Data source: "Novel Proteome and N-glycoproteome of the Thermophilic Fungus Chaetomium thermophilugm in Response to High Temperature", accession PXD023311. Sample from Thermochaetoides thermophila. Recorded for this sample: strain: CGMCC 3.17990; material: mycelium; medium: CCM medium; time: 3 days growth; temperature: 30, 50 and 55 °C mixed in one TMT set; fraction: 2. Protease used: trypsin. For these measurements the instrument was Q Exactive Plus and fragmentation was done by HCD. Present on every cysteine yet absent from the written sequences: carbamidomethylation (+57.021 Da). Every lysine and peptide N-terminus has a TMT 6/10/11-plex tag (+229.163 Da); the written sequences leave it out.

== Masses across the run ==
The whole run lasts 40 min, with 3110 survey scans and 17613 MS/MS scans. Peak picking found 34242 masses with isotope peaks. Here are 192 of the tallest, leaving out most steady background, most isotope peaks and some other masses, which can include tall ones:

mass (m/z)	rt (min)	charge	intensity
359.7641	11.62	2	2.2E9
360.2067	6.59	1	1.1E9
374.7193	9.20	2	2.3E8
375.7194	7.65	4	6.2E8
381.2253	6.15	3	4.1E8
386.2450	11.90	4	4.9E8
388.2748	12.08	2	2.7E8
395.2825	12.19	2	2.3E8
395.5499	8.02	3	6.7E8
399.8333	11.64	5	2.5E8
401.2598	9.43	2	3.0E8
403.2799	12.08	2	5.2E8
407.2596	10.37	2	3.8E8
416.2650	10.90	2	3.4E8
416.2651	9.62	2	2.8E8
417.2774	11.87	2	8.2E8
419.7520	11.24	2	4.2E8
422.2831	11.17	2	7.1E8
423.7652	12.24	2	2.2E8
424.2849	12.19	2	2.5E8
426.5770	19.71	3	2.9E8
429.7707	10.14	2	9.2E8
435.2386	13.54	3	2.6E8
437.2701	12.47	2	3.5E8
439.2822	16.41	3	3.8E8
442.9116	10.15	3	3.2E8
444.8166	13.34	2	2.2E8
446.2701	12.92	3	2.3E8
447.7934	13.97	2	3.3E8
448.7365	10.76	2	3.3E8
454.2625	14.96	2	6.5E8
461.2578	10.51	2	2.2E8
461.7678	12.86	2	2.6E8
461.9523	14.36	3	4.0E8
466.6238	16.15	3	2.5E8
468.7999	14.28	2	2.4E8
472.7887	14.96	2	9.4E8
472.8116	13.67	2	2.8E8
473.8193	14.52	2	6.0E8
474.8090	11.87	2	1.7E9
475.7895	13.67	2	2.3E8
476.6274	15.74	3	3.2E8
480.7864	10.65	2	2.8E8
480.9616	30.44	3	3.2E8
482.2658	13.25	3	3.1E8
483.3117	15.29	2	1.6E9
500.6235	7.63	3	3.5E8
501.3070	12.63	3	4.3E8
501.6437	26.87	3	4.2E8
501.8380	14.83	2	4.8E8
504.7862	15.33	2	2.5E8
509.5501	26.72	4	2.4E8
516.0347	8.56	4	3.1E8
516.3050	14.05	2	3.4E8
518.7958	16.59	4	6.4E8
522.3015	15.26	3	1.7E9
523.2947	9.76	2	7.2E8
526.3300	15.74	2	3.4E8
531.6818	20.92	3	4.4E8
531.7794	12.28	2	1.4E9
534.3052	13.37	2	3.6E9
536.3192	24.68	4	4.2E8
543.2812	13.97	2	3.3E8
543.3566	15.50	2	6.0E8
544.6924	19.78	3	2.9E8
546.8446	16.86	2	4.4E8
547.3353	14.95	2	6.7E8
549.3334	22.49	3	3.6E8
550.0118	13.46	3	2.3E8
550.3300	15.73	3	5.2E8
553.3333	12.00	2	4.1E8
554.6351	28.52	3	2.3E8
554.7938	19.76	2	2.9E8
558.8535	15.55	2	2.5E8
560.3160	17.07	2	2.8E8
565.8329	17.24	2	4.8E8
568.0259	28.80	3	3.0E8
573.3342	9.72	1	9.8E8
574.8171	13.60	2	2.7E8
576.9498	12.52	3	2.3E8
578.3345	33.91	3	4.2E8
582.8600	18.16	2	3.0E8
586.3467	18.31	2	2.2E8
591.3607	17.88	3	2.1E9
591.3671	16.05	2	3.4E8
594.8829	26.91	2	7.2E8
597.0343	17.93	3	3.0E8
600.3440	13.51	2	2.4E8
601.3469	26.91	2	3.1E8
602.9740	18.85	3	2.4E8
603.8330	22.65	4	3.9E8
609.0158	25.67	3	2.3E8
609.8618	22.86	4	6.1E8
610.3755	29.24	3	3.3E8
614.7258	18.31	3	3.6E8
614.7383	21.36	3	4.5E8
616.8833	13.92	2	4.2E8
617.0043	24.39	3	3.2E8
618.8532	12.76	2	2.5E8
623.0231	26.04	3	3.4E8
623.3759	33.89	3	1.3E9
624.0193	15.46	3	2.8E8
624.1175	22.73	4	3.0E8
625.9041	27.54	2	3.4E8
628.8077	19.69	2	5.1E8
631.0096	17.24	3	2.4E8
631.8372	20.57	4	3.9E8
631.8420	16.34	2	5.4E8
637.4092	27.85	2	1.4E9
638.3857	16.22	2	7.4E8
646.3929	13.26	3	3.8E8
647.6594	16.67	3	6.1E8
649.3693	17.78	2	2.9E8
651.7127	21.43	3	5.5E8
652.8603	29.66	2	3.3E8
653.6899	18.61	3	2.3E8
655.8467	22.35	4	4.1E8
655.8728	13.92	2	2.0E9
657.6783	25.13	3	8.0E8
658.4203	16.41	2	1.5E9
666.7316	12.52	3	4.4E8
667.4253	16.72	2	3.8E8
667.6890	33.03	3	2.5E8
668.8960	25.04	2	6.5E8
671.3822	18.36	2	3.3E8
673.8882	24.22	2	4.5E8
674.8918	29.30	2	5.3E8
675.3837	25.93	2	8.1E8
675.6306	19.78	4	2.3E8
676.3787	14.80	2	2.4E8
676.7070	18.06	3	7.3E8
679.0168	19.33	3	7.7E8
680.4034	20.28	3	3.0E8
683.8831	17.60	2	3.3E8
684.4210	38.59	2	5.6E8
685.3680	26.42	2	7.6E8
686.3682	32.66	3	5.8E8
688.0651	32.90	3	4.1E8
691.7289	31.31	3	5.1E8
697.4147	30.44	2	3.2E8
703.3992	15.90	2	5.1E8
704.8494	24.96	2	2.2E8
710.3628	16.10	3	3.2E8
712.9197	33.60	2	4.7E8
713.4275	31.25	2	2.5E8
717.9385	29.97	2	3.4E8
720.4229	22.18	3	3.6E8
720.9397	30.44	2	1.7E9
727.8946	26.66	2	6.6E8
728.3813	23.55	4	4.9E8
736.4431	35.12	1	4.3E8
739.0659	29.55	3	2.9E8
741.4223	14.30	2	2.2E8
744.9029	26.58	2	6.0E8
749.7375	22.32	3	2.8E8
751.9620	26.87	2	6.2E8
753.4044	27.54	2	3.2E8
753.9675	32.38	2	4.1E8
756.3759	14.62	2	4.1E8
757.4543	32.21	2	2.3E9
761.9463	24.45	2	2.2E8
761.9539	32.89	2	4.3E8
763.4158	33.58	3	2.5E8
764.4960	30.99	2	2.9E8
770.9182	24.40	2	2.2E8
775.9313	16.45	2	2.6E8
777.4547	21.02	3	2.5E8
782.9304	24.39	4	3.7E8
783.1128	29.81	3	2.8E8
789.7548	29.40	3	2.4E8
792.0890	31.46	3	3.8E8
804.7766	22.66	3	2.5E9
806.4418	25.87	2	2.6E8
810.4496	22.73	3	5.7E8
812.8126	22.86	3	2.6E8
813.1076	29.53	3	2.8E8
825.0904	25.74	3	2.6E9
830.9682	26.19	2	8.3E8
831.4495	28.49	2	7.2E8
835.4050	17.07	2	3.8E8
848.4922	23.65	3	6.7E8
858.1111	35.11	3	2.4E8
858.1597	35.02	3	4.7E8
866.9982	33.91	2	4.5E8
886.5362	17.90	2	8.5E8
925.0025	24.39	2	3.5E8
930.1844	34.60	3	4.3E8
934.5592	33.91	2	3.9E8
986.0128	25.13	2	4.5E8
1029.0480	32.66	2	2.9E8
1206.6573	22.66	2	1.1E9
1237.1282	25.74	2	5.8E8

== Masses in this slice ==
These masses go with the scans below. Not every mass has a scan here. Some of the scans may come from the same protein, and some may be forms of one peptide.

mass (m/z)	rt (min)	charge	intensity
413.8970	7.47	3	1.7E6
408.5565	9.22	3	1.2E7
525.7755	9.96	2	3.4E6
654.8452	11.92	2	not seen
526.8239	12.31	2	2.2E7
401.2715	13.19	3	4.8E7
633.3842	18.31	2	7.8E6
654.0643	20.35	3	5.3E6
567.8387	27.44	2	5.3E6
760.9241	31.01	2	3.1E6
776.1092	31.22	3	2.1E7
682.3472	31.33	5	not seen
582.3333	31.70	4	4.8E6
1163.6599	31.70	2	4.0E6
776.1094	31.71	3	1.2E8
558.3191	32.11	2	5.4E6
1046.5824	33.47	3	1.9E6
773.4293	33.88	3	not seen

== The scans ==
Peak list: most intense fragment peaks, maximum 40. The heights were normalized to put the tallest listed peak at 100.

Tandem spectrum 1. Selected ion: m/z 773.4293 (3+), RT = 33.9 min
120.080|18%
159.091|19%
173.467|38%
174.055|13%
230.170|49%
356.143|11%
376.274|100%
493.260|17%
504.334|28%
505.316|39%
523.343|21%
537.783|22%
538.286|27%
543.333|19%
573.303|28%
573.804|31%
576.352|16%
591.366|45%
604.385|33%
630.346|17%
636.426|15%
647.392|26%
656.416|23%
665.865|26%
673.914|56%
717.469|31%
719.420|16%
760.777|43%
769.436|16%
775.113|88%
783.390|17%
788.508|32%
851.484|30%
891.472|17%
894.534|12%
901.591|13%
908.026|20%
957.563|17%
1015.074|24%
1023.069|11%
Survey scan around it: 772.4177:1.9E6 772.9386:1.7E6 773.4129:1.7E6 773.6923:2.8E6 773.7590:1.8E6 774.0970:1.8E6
Interpreted peaks: no assignments
Shortlist: unknown

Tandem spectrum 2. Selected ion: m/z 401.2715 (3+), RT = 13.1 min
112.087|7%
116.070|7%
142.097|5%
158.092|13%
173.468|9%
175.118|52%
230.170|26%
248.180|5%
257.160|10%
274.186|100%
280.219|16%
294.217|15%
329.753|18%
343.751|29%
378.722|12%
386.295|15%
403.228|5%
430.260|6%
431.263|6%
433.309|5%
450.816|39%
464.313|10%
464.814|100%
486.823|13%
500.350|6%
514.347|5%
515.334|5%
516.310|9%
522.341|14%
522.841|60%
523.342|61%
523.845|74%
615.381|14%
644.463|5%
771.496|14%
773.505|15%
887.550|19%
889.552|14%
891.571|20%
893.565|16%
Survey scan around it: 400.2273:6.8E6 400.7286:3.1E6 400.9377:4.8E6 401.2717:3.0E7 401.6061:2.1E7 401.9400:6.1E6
Interpreted peaks: no assignments
Shortlist: no confident match

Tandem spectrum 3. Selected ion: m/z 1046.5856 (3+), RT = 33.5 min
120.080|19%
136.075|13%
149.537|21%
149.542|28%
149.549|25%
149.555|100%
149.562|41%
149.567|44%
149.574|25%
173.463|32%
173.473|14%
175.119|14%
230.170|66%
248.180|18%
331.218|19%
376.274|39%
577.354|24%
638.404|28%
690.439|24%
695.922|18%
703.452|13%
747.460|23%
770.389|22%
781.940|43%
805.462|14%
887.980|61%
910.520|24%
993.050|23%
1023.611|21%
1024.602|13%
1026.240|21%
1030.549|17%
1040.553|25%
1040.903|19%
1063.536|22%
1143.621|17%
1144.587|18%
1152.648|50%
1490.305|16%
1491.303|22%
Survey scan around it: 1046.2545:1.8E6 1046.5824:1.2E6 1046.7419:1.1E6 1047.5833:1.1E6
Interpreted peaks:
ion	m/z
F immonium	120.080
Y immonium	136.075
cleaved tag	230.170
y1	376.274
b3	577.354
y8^2	638.404
b4	690.439
y9^2	695.922
b5	747.460
y11^2	781.940
y6	805.462
y13^2	887.980
b6	910.520
y15^2	993.050
b7	1023.611
b8	1152.648
Shortlist: {"FSLIGYLEPIPDGDDLKGEVGSK selected as M+1": "almost certain, 99%"}
Source protein: CREG-like beta-barrel domain-containing protein (CTHT_0012700, G0S185, Chaetomium thermophilum)

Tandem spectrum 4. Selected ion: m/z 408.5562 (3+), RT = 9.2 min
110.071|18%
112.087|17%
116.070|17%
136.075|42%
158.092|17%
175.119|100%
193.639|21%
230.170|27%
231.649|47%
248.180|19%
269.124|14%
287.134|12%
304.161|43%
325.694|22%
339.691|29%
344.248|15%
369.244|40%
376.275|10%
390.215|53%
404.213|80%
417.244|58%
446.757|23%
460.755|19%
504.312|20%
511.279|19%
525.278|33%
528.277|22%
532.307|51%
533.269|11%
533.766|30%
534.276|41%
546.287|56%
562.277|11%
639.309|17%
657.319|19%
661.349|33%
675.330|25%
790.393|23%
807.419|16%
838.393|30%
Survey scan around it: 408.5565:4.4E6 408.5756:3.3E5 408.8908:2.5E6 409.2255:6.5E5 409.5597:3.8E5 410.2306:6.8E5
Interpreted peaks:
ion	m/z
R-NH3 immonium	112.087
Y immonium	136.075
y1-NH3	158.092
y1	175.119
b1^2	193.639
cleaved tag	230.170
y2-NH3	287.134
y2	304.161
b3^2	339.691
b4^2	404.213
y3	417.244
b5^2	460.755
b6^2	525.278
y4-H2O	528.277
b2-NH3	532.307
y4	546.287
y5-H2O	657.319
b3-NH3	661.349
y5	675.330
b4-NH3	790.393
b4	807.419
y6	838.393
Shortlist: {"RYEEIER": "almost certain, 99%"}
Source protein: C2H2-type domain-containing protein (CTHT_0071340, G0SFM1, Chaetomium thermophilum)

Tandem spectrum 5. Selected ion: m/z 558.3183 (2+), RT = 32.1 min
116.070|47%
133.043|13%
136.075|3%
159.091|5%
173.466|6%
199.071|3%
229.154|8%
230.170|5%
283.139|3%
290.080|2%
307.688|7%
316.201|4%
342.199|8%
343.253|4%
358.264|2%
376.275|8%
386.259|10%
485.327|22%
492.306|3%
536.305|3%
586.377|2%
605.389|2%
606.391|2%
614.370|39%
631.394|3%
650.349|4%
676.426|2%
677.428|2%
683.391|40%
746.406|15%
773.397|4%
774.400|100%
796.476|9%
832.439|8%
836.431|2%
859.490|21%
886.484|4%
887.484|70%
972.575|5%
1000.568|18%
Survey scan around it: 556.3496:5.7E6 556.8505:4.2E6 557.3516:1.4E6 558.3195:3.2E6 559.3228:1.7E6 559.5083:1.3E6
Interpreted peaks:
ion	m/z
y1	116.070
C(cam) immonium	133.043
y2	229.154
cleaved tag	230.170
internal EC	290.080
a2	358.264
b2	386.259
b3	485.327
a4	586.377
b4	614.370
a5	746.406
b5	774.400
a6	859.490
b6	887.484
a7	972.575
b7	1000.568
Shortlist: {"GVVECLLP": "almost certain, 99%"}
Source protein: protein-histidine N-methyltransferase (CTHT_0060940, G0SF63, Chaetomium thermophilum)

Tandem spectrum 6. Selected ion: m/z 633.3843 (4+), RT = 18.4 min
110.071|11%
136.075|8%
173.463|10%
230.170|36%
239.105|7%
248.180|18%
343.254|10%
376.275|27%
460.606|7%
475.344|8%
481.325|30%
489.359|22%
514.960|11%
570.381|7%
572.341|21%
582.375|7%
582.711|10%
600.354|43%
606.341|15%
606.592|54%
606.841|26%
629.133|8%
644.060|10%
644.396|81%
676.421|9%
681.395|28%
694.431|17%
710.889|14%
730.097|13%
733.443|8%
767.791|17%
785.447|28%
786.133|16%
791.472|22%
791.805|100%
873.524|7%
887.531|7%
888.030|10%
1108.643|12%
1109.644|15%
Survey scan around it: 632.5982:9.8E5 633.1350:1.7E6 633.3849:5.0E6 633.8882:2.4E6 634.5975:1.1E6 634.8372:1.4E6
Interpreted peaks:
ion	m/z
cleaved tag	230.170
b1	343.254
y1	376.275
y4^2	481.325
y2	489.359
b7^2	572.341
y9^3	582.375
y9^3 13C	582.711
b4	600.354
p-NH3^4	629.133
y11^3	644.396
b13^3	681.395
y8^2	694.431
y14^3	730.097
b11^2	785.447
Shortlist: {"LAADGEKPLTDKDLK": "highly likely, 85%"}
Source protein: DNA topoisomerase I (CTHT_0057730, G0SCM2, Chaetomium thermophilum)

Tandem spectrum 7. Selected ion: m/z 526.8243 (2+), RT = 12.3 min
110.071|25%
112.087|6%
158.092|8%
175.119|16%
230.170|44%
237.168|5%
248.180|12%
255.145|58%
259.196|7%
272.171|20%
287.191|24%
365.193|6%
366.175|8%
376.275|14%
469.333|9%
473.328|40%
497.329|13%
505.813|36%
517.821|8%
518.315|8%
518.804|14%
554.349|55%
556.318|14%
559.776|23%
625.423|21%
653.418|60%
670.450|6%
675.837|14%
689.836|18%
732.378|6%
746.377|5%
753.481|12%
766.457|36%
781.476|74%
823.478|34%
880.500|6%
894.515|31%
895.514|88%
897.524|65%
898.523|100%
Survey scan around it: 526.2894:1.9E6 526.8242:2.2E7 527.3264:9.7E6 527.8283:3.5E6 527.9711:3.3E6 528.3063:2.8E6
Interpreted peaks:
ion	m/z
R-NH3 immonium	112.087
y1-NH3	158.092
y1	175.119
cleaved tag	230.170
y2-NH3	255.145
a1	259.196
y2	272.171
b1	287.191
a3	469.333
b3	497.329
p-H2O^2	517.821
p-NH3^2	518.315
b4	554.349
y5	556.318
a5	625.423
b5	653.418
a6	753.481
y7	766.457
b6	781.476
Shortlist: {"GPIGVQPR": "almost certain, 99%"}
Source protein: GYF domain-containing protein (CTHT_0064880, G0SG34, Chaetomium thermophilum)

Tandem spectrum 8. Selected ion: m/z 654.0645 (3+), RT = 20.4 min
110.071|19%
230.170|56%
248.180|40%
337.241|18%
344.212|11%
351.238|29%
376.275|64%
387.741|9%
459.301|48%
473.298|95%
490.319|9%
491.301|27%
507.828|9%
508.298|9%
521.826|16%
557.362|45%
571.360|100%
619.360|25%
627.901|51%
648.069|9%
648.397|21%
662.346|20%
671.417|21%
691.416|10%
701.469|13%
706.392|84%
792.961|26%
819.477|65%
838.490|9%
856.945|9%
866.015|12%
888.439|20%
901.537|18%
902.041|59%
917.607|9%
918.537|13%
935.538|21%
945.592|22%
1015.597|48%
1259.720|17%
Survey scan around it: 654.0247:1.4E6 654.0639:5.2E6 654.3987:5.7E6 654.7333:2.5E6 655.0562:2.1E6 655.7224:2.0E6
Interpreted peaks:
ion	m/z
cleaved tag	230.170
b1	344.212
b2^2	351.238
y1	376.275
b4^2	473.298
y2	491.301
y7^2	508.298
b5^2	521.826
b6^2	571.360
y3	619.360
b7^2	627.901
b8^2	671.417
b2	701.469
y4	706.392
b10^2	792.961
y5	819.477
y6	918.537
b4	945.592
y7	1015.597
y9	1259.720
Shortlist: {"NKPFPVLSQDK": "almost certain, 99%"}
Source protein: Exocyst complex protein EXO70 (CTHT_0034090, G0S641, Chaetomium thermophilum)

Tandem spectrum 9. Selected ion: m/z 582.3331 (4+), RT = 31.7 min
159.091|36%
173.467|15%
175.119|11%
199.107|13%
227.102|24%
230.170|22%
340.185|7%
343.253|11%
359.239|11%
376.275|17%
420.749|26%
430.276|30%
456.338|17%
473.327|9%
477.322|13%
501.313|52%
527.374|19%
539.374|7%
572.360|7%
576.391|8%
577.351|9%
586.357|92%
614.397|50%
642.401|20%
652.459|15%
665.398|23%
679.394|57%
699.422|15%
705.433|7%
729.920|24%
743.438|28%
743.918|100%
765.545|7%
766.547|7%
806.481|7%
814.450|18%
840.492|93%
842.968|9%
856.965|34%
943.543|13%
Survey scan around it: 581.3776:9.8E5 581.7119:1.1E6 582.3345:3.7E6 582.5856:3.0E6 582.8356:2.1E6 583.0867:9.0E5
Interpreted peaks:
ion	m/z
W immonium	159.091
y1	175.119
internal EP-CO	199.107
internal EP	227.102
cleaved tag	230.170
internal PEL	340.185
b1	343.253
y3	359.239
y8^2	420.749
y4	430.276
b2	456.338
y5	501.313
b3	527.374
b7-H2O^2	577.351
b7^2	586.357
y6	614.397
b4	642.401
b8^2	679.394
b5	699.422
y7	743.438
b9^2	743.918
b6	814.450
y8	840.492
y13^2	842.968
b11^2	856.965
Shortlist: {"LLAN(+0.98)GDKWEPELAAAIR": "almost certain, 99%"}
Source protein: Oxidoreductase-like protein (CTHT_0050220, G0SBG8, Chaetomium thermophilum)

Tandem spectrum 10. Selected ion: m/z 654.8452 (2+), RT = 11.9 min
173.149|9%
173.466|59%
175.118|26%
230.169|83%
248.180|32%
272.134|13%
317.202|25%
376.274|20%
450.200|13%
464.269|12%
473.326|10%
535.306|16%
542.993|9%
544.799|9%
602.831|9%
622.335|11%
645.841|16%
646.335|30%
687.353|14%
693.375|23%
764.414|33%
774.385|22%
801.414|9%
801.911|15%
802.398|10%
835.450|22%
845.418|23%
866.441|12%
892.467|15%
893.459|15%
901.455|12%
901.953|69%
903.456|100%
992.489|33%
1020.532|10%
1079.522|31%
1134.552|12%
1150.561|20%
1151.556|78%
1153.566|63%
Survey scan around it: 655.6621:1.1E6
Interpreted peaks:
ion	m/z
y1	175.118
cleaved tag	230.169
y2-NH3	272.134
b1	317.202
b2	464.269
b3	535.306
b4	622.335
p-H2O^2	645.841
p-NH3^2	646.335
y7	687.353
b5	693.375
b6	764.414
y8	774.385
b7	835.450
y9	845.418
b8	892.467
y10	992.489
b9	1020.532
Shortlist: {"SFASAAAGQNR": "almost certain, 99%"}
Source protein: GYF domain-containing protein (CTHT_0064880, G0SG34, Chaetomium thermophilum)

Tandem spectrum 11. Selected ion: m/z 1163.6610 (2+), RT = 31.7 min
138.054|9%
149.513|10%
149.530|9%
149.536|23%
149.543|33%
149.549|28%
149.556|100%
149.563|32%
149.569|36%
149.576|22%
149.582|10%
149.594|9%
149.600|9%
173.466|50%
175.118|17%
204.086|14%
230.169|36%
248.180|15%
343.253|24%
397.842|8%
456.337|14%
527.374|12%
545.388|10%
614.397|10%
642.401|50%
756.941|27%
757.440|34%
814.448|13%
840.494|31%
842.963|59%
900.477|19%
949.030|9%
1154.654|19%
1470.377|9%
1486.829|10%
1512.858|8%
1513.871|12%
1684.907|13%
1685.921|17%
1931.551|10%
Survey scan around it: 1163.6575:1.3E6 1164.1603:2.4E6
Same neutral mass as scan 9, in a different charge state and at about the same time. Recurring here: scan 9's b2, b3, b4, b6, y1, y6, y8 and y13^2.
Interpreted peaks:
ion	m/z
y1	175.118
cleaved tag	230.169
b1	343.253
b2	456.337
b3	527.374
y6	614.397
b4	642.401
y11^2	756.941
y11^2 13C	757.440
b6	814.448
y8	840.494
y13^2	842.963
y14^2	900.477
b13^2	949.030
p-H2O^2	1154.654
b9	1486.829
y11	1512.858
y11 13C	1513.871
y13	1684.907
y13 13C	1685.921
Shortlist: {"LLAN(+0.98)GDKWEPELAAAIR": "almost certain, 99%"}
Source protein: Oxidoreductase-like protein (CTHT_0050220, G0SBG8, Chaetomium thermophilum)

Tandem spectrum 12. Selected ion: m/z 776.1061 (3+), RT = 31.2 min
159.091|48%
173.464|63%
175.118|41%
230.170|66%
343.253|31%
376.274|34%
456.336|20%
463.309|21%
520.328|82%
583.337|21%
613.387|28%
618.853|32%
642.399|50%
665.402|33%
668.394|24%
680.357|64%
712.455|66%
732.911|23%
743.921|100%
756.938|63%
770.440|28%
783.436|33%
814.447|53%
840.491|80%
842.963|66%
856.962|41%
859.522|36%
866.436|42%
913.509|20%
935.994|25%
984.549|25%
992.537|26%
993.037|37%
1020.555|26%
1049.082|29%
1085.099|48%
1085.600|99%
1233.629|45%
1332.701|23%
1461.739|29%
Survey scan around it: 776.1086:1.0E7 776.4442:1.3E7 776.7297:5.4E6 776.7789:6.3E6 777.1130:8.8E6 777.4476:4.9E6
The same neutral mass as scan 9, at another charge. Shared peaks include scan 9's b2, b4, b6, b9^2, b11^2, y1, y8 and y13^2.
Interpreted peaks:
ion	m/z
W immonium	159.091
y1	175.118
cleaved tag	230.170
b1	343.253
b2	456.336
b4	642.399
b9^2	743.921
y11^2	756.938
p-NH3^3	770.440
b10-H2O^2	783.436
b6	814.447
y8	840.491
y13^2	842.963
b11^2	856.962
b12^2	913.509
y15^2	935.994
b14^2	984.549
y16^2	992.537
y16^2 13C	993.037
Shortlist: {"LLAN(+0.98)GDKWEPELAAAIR": "almost certain, 99%"}
Source protein: Oxidoreductase-like protein (CTHT_0050220, G0SBG8, Chaetomium thermophilum)

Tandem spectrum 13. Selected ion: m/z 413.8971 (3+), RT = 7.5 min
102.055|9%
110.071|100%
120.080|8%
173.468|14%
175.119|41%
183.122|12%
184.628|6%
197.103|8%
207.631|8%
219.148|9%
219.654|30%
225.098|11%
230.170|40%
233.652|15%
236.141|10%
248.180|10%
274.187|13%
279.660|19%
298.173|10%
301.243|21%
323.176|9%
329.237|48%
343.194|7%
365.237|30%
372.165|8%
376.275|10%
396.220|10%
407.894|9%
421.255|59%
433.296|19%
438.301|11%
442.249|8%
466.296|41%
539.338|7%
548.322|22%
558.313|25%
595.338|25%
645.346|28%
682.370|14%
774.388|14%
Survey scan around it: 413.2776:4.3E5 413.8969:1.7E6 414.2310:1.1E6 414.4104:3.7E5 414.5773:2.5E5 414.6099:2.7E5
Interpreted peaks:
ion	m/z
E immonium	102.055
H immonium	110.071
F immonium	120.080
y1	175.119
internal SH-CO	197.103
internal SH	225.098
cleaved tag	230.170
b2^2	233.652
y2	274.187
y4^2	279.660
b3^2	298.173
a1	301.243
y5^2	323.176
b1	329.237
internal SHF	372.165
p-H2O^3	407.894
y3	421.255
a2	438.301
b2	466.296
y4	558.313
b3	595.338
y5	645.346
b4	682.370
y6	774.388
Shortlist: {"VHESHFVR": "almost certain, 99%"}
Source protein: CREG-like beta-barrel domain-containing protein (CTHT_0012700, G0S185, Chaetomium thermophilum)

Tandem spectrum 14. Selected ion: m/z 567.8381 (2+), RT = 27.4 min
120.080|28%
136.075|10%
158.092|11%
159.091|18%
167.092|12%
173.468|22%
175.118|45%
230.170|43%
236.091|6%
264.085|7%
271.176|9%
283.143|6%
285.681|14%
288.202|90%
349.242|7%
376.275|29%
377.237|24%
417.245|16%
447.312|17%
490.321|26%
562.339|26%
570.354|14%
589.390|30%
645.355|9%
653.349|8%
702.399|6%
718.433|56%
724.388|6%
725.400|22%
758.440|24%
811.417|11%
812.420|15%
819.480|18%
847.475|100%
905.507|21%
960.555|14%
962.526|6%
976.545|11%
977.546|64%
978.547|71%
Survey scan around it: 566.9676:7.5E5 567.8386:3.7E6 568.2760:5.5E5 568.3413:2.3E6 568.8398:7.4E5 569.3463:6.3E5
Interpreted peaks:
ion	m/z
F immonium	120.080
y1-NH3	158.092
y1	175.118
cleaved tag	230.170
y2-NH3	271.176
y2	288.202
a1	349.242
b1	377.237
y3	417.245
b2	490.321
b3	589.390
y5	645.355
b4	718.433
y6	758.440
a5	819.480
b5	847.475
b6	960.555
Shortlist: {"FLVEELR": "almost certain, 99%"}
Source protein: DNA topoisomerase I (CTHT_0057730, G0SCM2, Chaetomium thermophilum)

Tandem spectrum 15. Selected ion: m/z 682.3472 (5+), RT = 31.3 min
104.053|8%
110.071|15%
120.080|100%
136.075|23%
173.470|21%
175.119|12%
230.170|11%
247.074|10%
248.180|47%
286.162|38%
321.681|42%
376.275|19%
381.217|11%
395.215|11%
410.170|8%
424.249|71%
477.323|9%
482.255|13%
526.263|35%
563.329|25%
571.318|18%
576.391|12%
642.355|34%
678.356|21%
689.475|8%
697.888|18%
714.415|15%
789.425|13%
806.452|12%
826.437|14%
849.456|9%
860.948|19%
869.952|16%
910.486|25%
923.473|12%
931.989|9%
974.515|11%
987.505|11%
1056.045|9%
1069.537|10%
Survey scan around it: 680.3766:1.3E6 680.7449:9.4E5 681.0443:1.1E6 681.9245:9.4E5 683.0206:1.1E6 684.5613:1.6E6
Interpreted peaks: no assignments
Shortlist: no peptide assigned

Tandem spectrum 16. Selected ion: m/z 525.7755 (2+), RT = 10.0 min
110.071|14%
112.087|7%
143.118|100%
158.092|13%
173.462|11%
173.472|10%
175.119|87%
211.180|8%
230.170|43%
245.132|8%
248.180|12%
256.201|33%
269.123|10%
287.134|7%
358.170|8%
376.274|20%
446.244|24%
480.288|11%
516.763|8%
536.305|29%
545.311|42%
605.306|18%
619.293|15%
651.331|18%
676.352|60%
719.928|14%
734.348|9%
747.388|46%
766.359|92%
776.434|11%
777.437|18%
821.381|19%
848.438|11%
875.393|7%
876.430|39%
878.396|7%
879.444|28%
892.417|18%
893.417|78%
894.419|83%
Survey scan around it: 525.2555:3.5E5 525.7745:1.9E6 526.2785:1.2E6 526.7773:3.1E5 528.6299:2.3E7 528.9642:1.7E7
Interpreted peaks:
ion	m/z
R-NH3 immonium	112.087
y1-NH3	158.092
y1	175.119
cleaved tag	230.170
y2-NH3	287.134
y3-NH3	358.170
b2	446.244
b3	545.311
y5	605.306
b4	676.352
y6	734.348
b5	747.388
a6	848.438
b6	876.430
Shortlist: {"SEVMAER": "almost certain, 99%"}
Source protein: DNA topoisomerase I (CTHT_0057730, G0SCM2, Chaetomium thermophilum)

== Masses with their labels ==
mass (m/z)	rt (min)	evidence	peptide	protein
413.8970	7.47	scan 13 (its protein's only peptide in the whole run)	VHESHFVR	CREG-like beta-barrel domain-containing protein (G0S185) (rests on one peptide)
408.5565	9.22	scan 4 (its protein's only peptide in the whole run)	RYEEIER	C2H2-type domain-containing protein (G0SFM1) (rests on one peptide)
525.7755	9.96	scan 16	SEVMAER	DNA topoisomerase I (G0SCM2)
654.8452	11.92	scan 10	SFASAAAGQNR	GYF domain-containing protein (G0SG34)
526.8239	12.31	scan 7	GPIGVQPR	GYF domain-containing protein (G0SG34)
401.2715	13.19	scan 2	unassigned	-
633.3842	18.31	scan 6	LAADGEKPLTDKDLK	DNA topoisomerase I (G0SCM2)
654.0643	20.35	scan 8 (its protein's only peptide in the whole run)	NKPFPVLSQDK	Exocyst complex protein EXO70 (G0S641) (rests on one peptide)
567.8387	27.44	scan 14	FLVEELR	DNA topoisomerase I (G0SCM2)
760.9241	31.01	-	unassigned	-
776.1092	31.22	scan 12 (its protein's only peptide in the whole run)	LLAN(+0.98)GDKWEPELAAAIR	Oxidoreductase-like protein (G0SBG8) (rests on one peptide)
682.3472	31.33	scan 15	unassigned	-
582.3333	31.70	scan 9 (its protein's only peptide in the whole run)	LLAN(+0.98)GDKWEPELAAAIR	Oxidoreductase-like protein (G0SBG8) (rests on one peptide)
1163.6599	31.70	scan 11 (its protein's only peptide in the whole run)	LLAN(+0.98)GDKWEPELAAAIR	Oxidoreductase-like protein (G0SBG8) (rests on one peptide)
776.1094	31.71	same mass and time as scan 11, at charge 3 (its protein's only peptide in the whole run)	LLAN(+0.98)GDKWEPELAAAIR	Oxidoreductase-like protein (G0SBG8) (rests on one peptide)
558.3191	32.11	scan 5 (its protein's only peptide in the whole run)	GVVECLLP	protein-histidine N-methyltransferase (G0SF63) (rests on one peptide)
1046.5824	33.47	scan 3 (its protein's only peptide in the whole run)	FSLIGYLEPIPDGDDLKGEVGSK selected as M+1	CREG-like beta-barrel domain-containing protein (G0S185) (rests on one peptide)
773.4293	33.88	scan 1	unassigned	-

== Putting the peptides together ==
- Scans 3 and 13: 2 peptides of CREG-like beta-barrel domain-containing protein (CTHT_0012700, G0S185, Chaetomium thermophilum). These scans cover residues 203-225 and 246-253 of its 319 residues.
- Scans 6, 14 and 16: 3 peptides of DNA topoisomerase I (CTHT_0057730, G0SCM2, Chaetomium thermophilum). These scans cover residues 521-527, 748-754 and 768-782 of its 896 residues.
- Scans 7 and 10: 2 peptides of GYF domain-containing protein (CTHT_0064880, G0SG34, Chaetomium thermophilum). These scans cover residues 7-17 and 637-644 of its 1505 residues.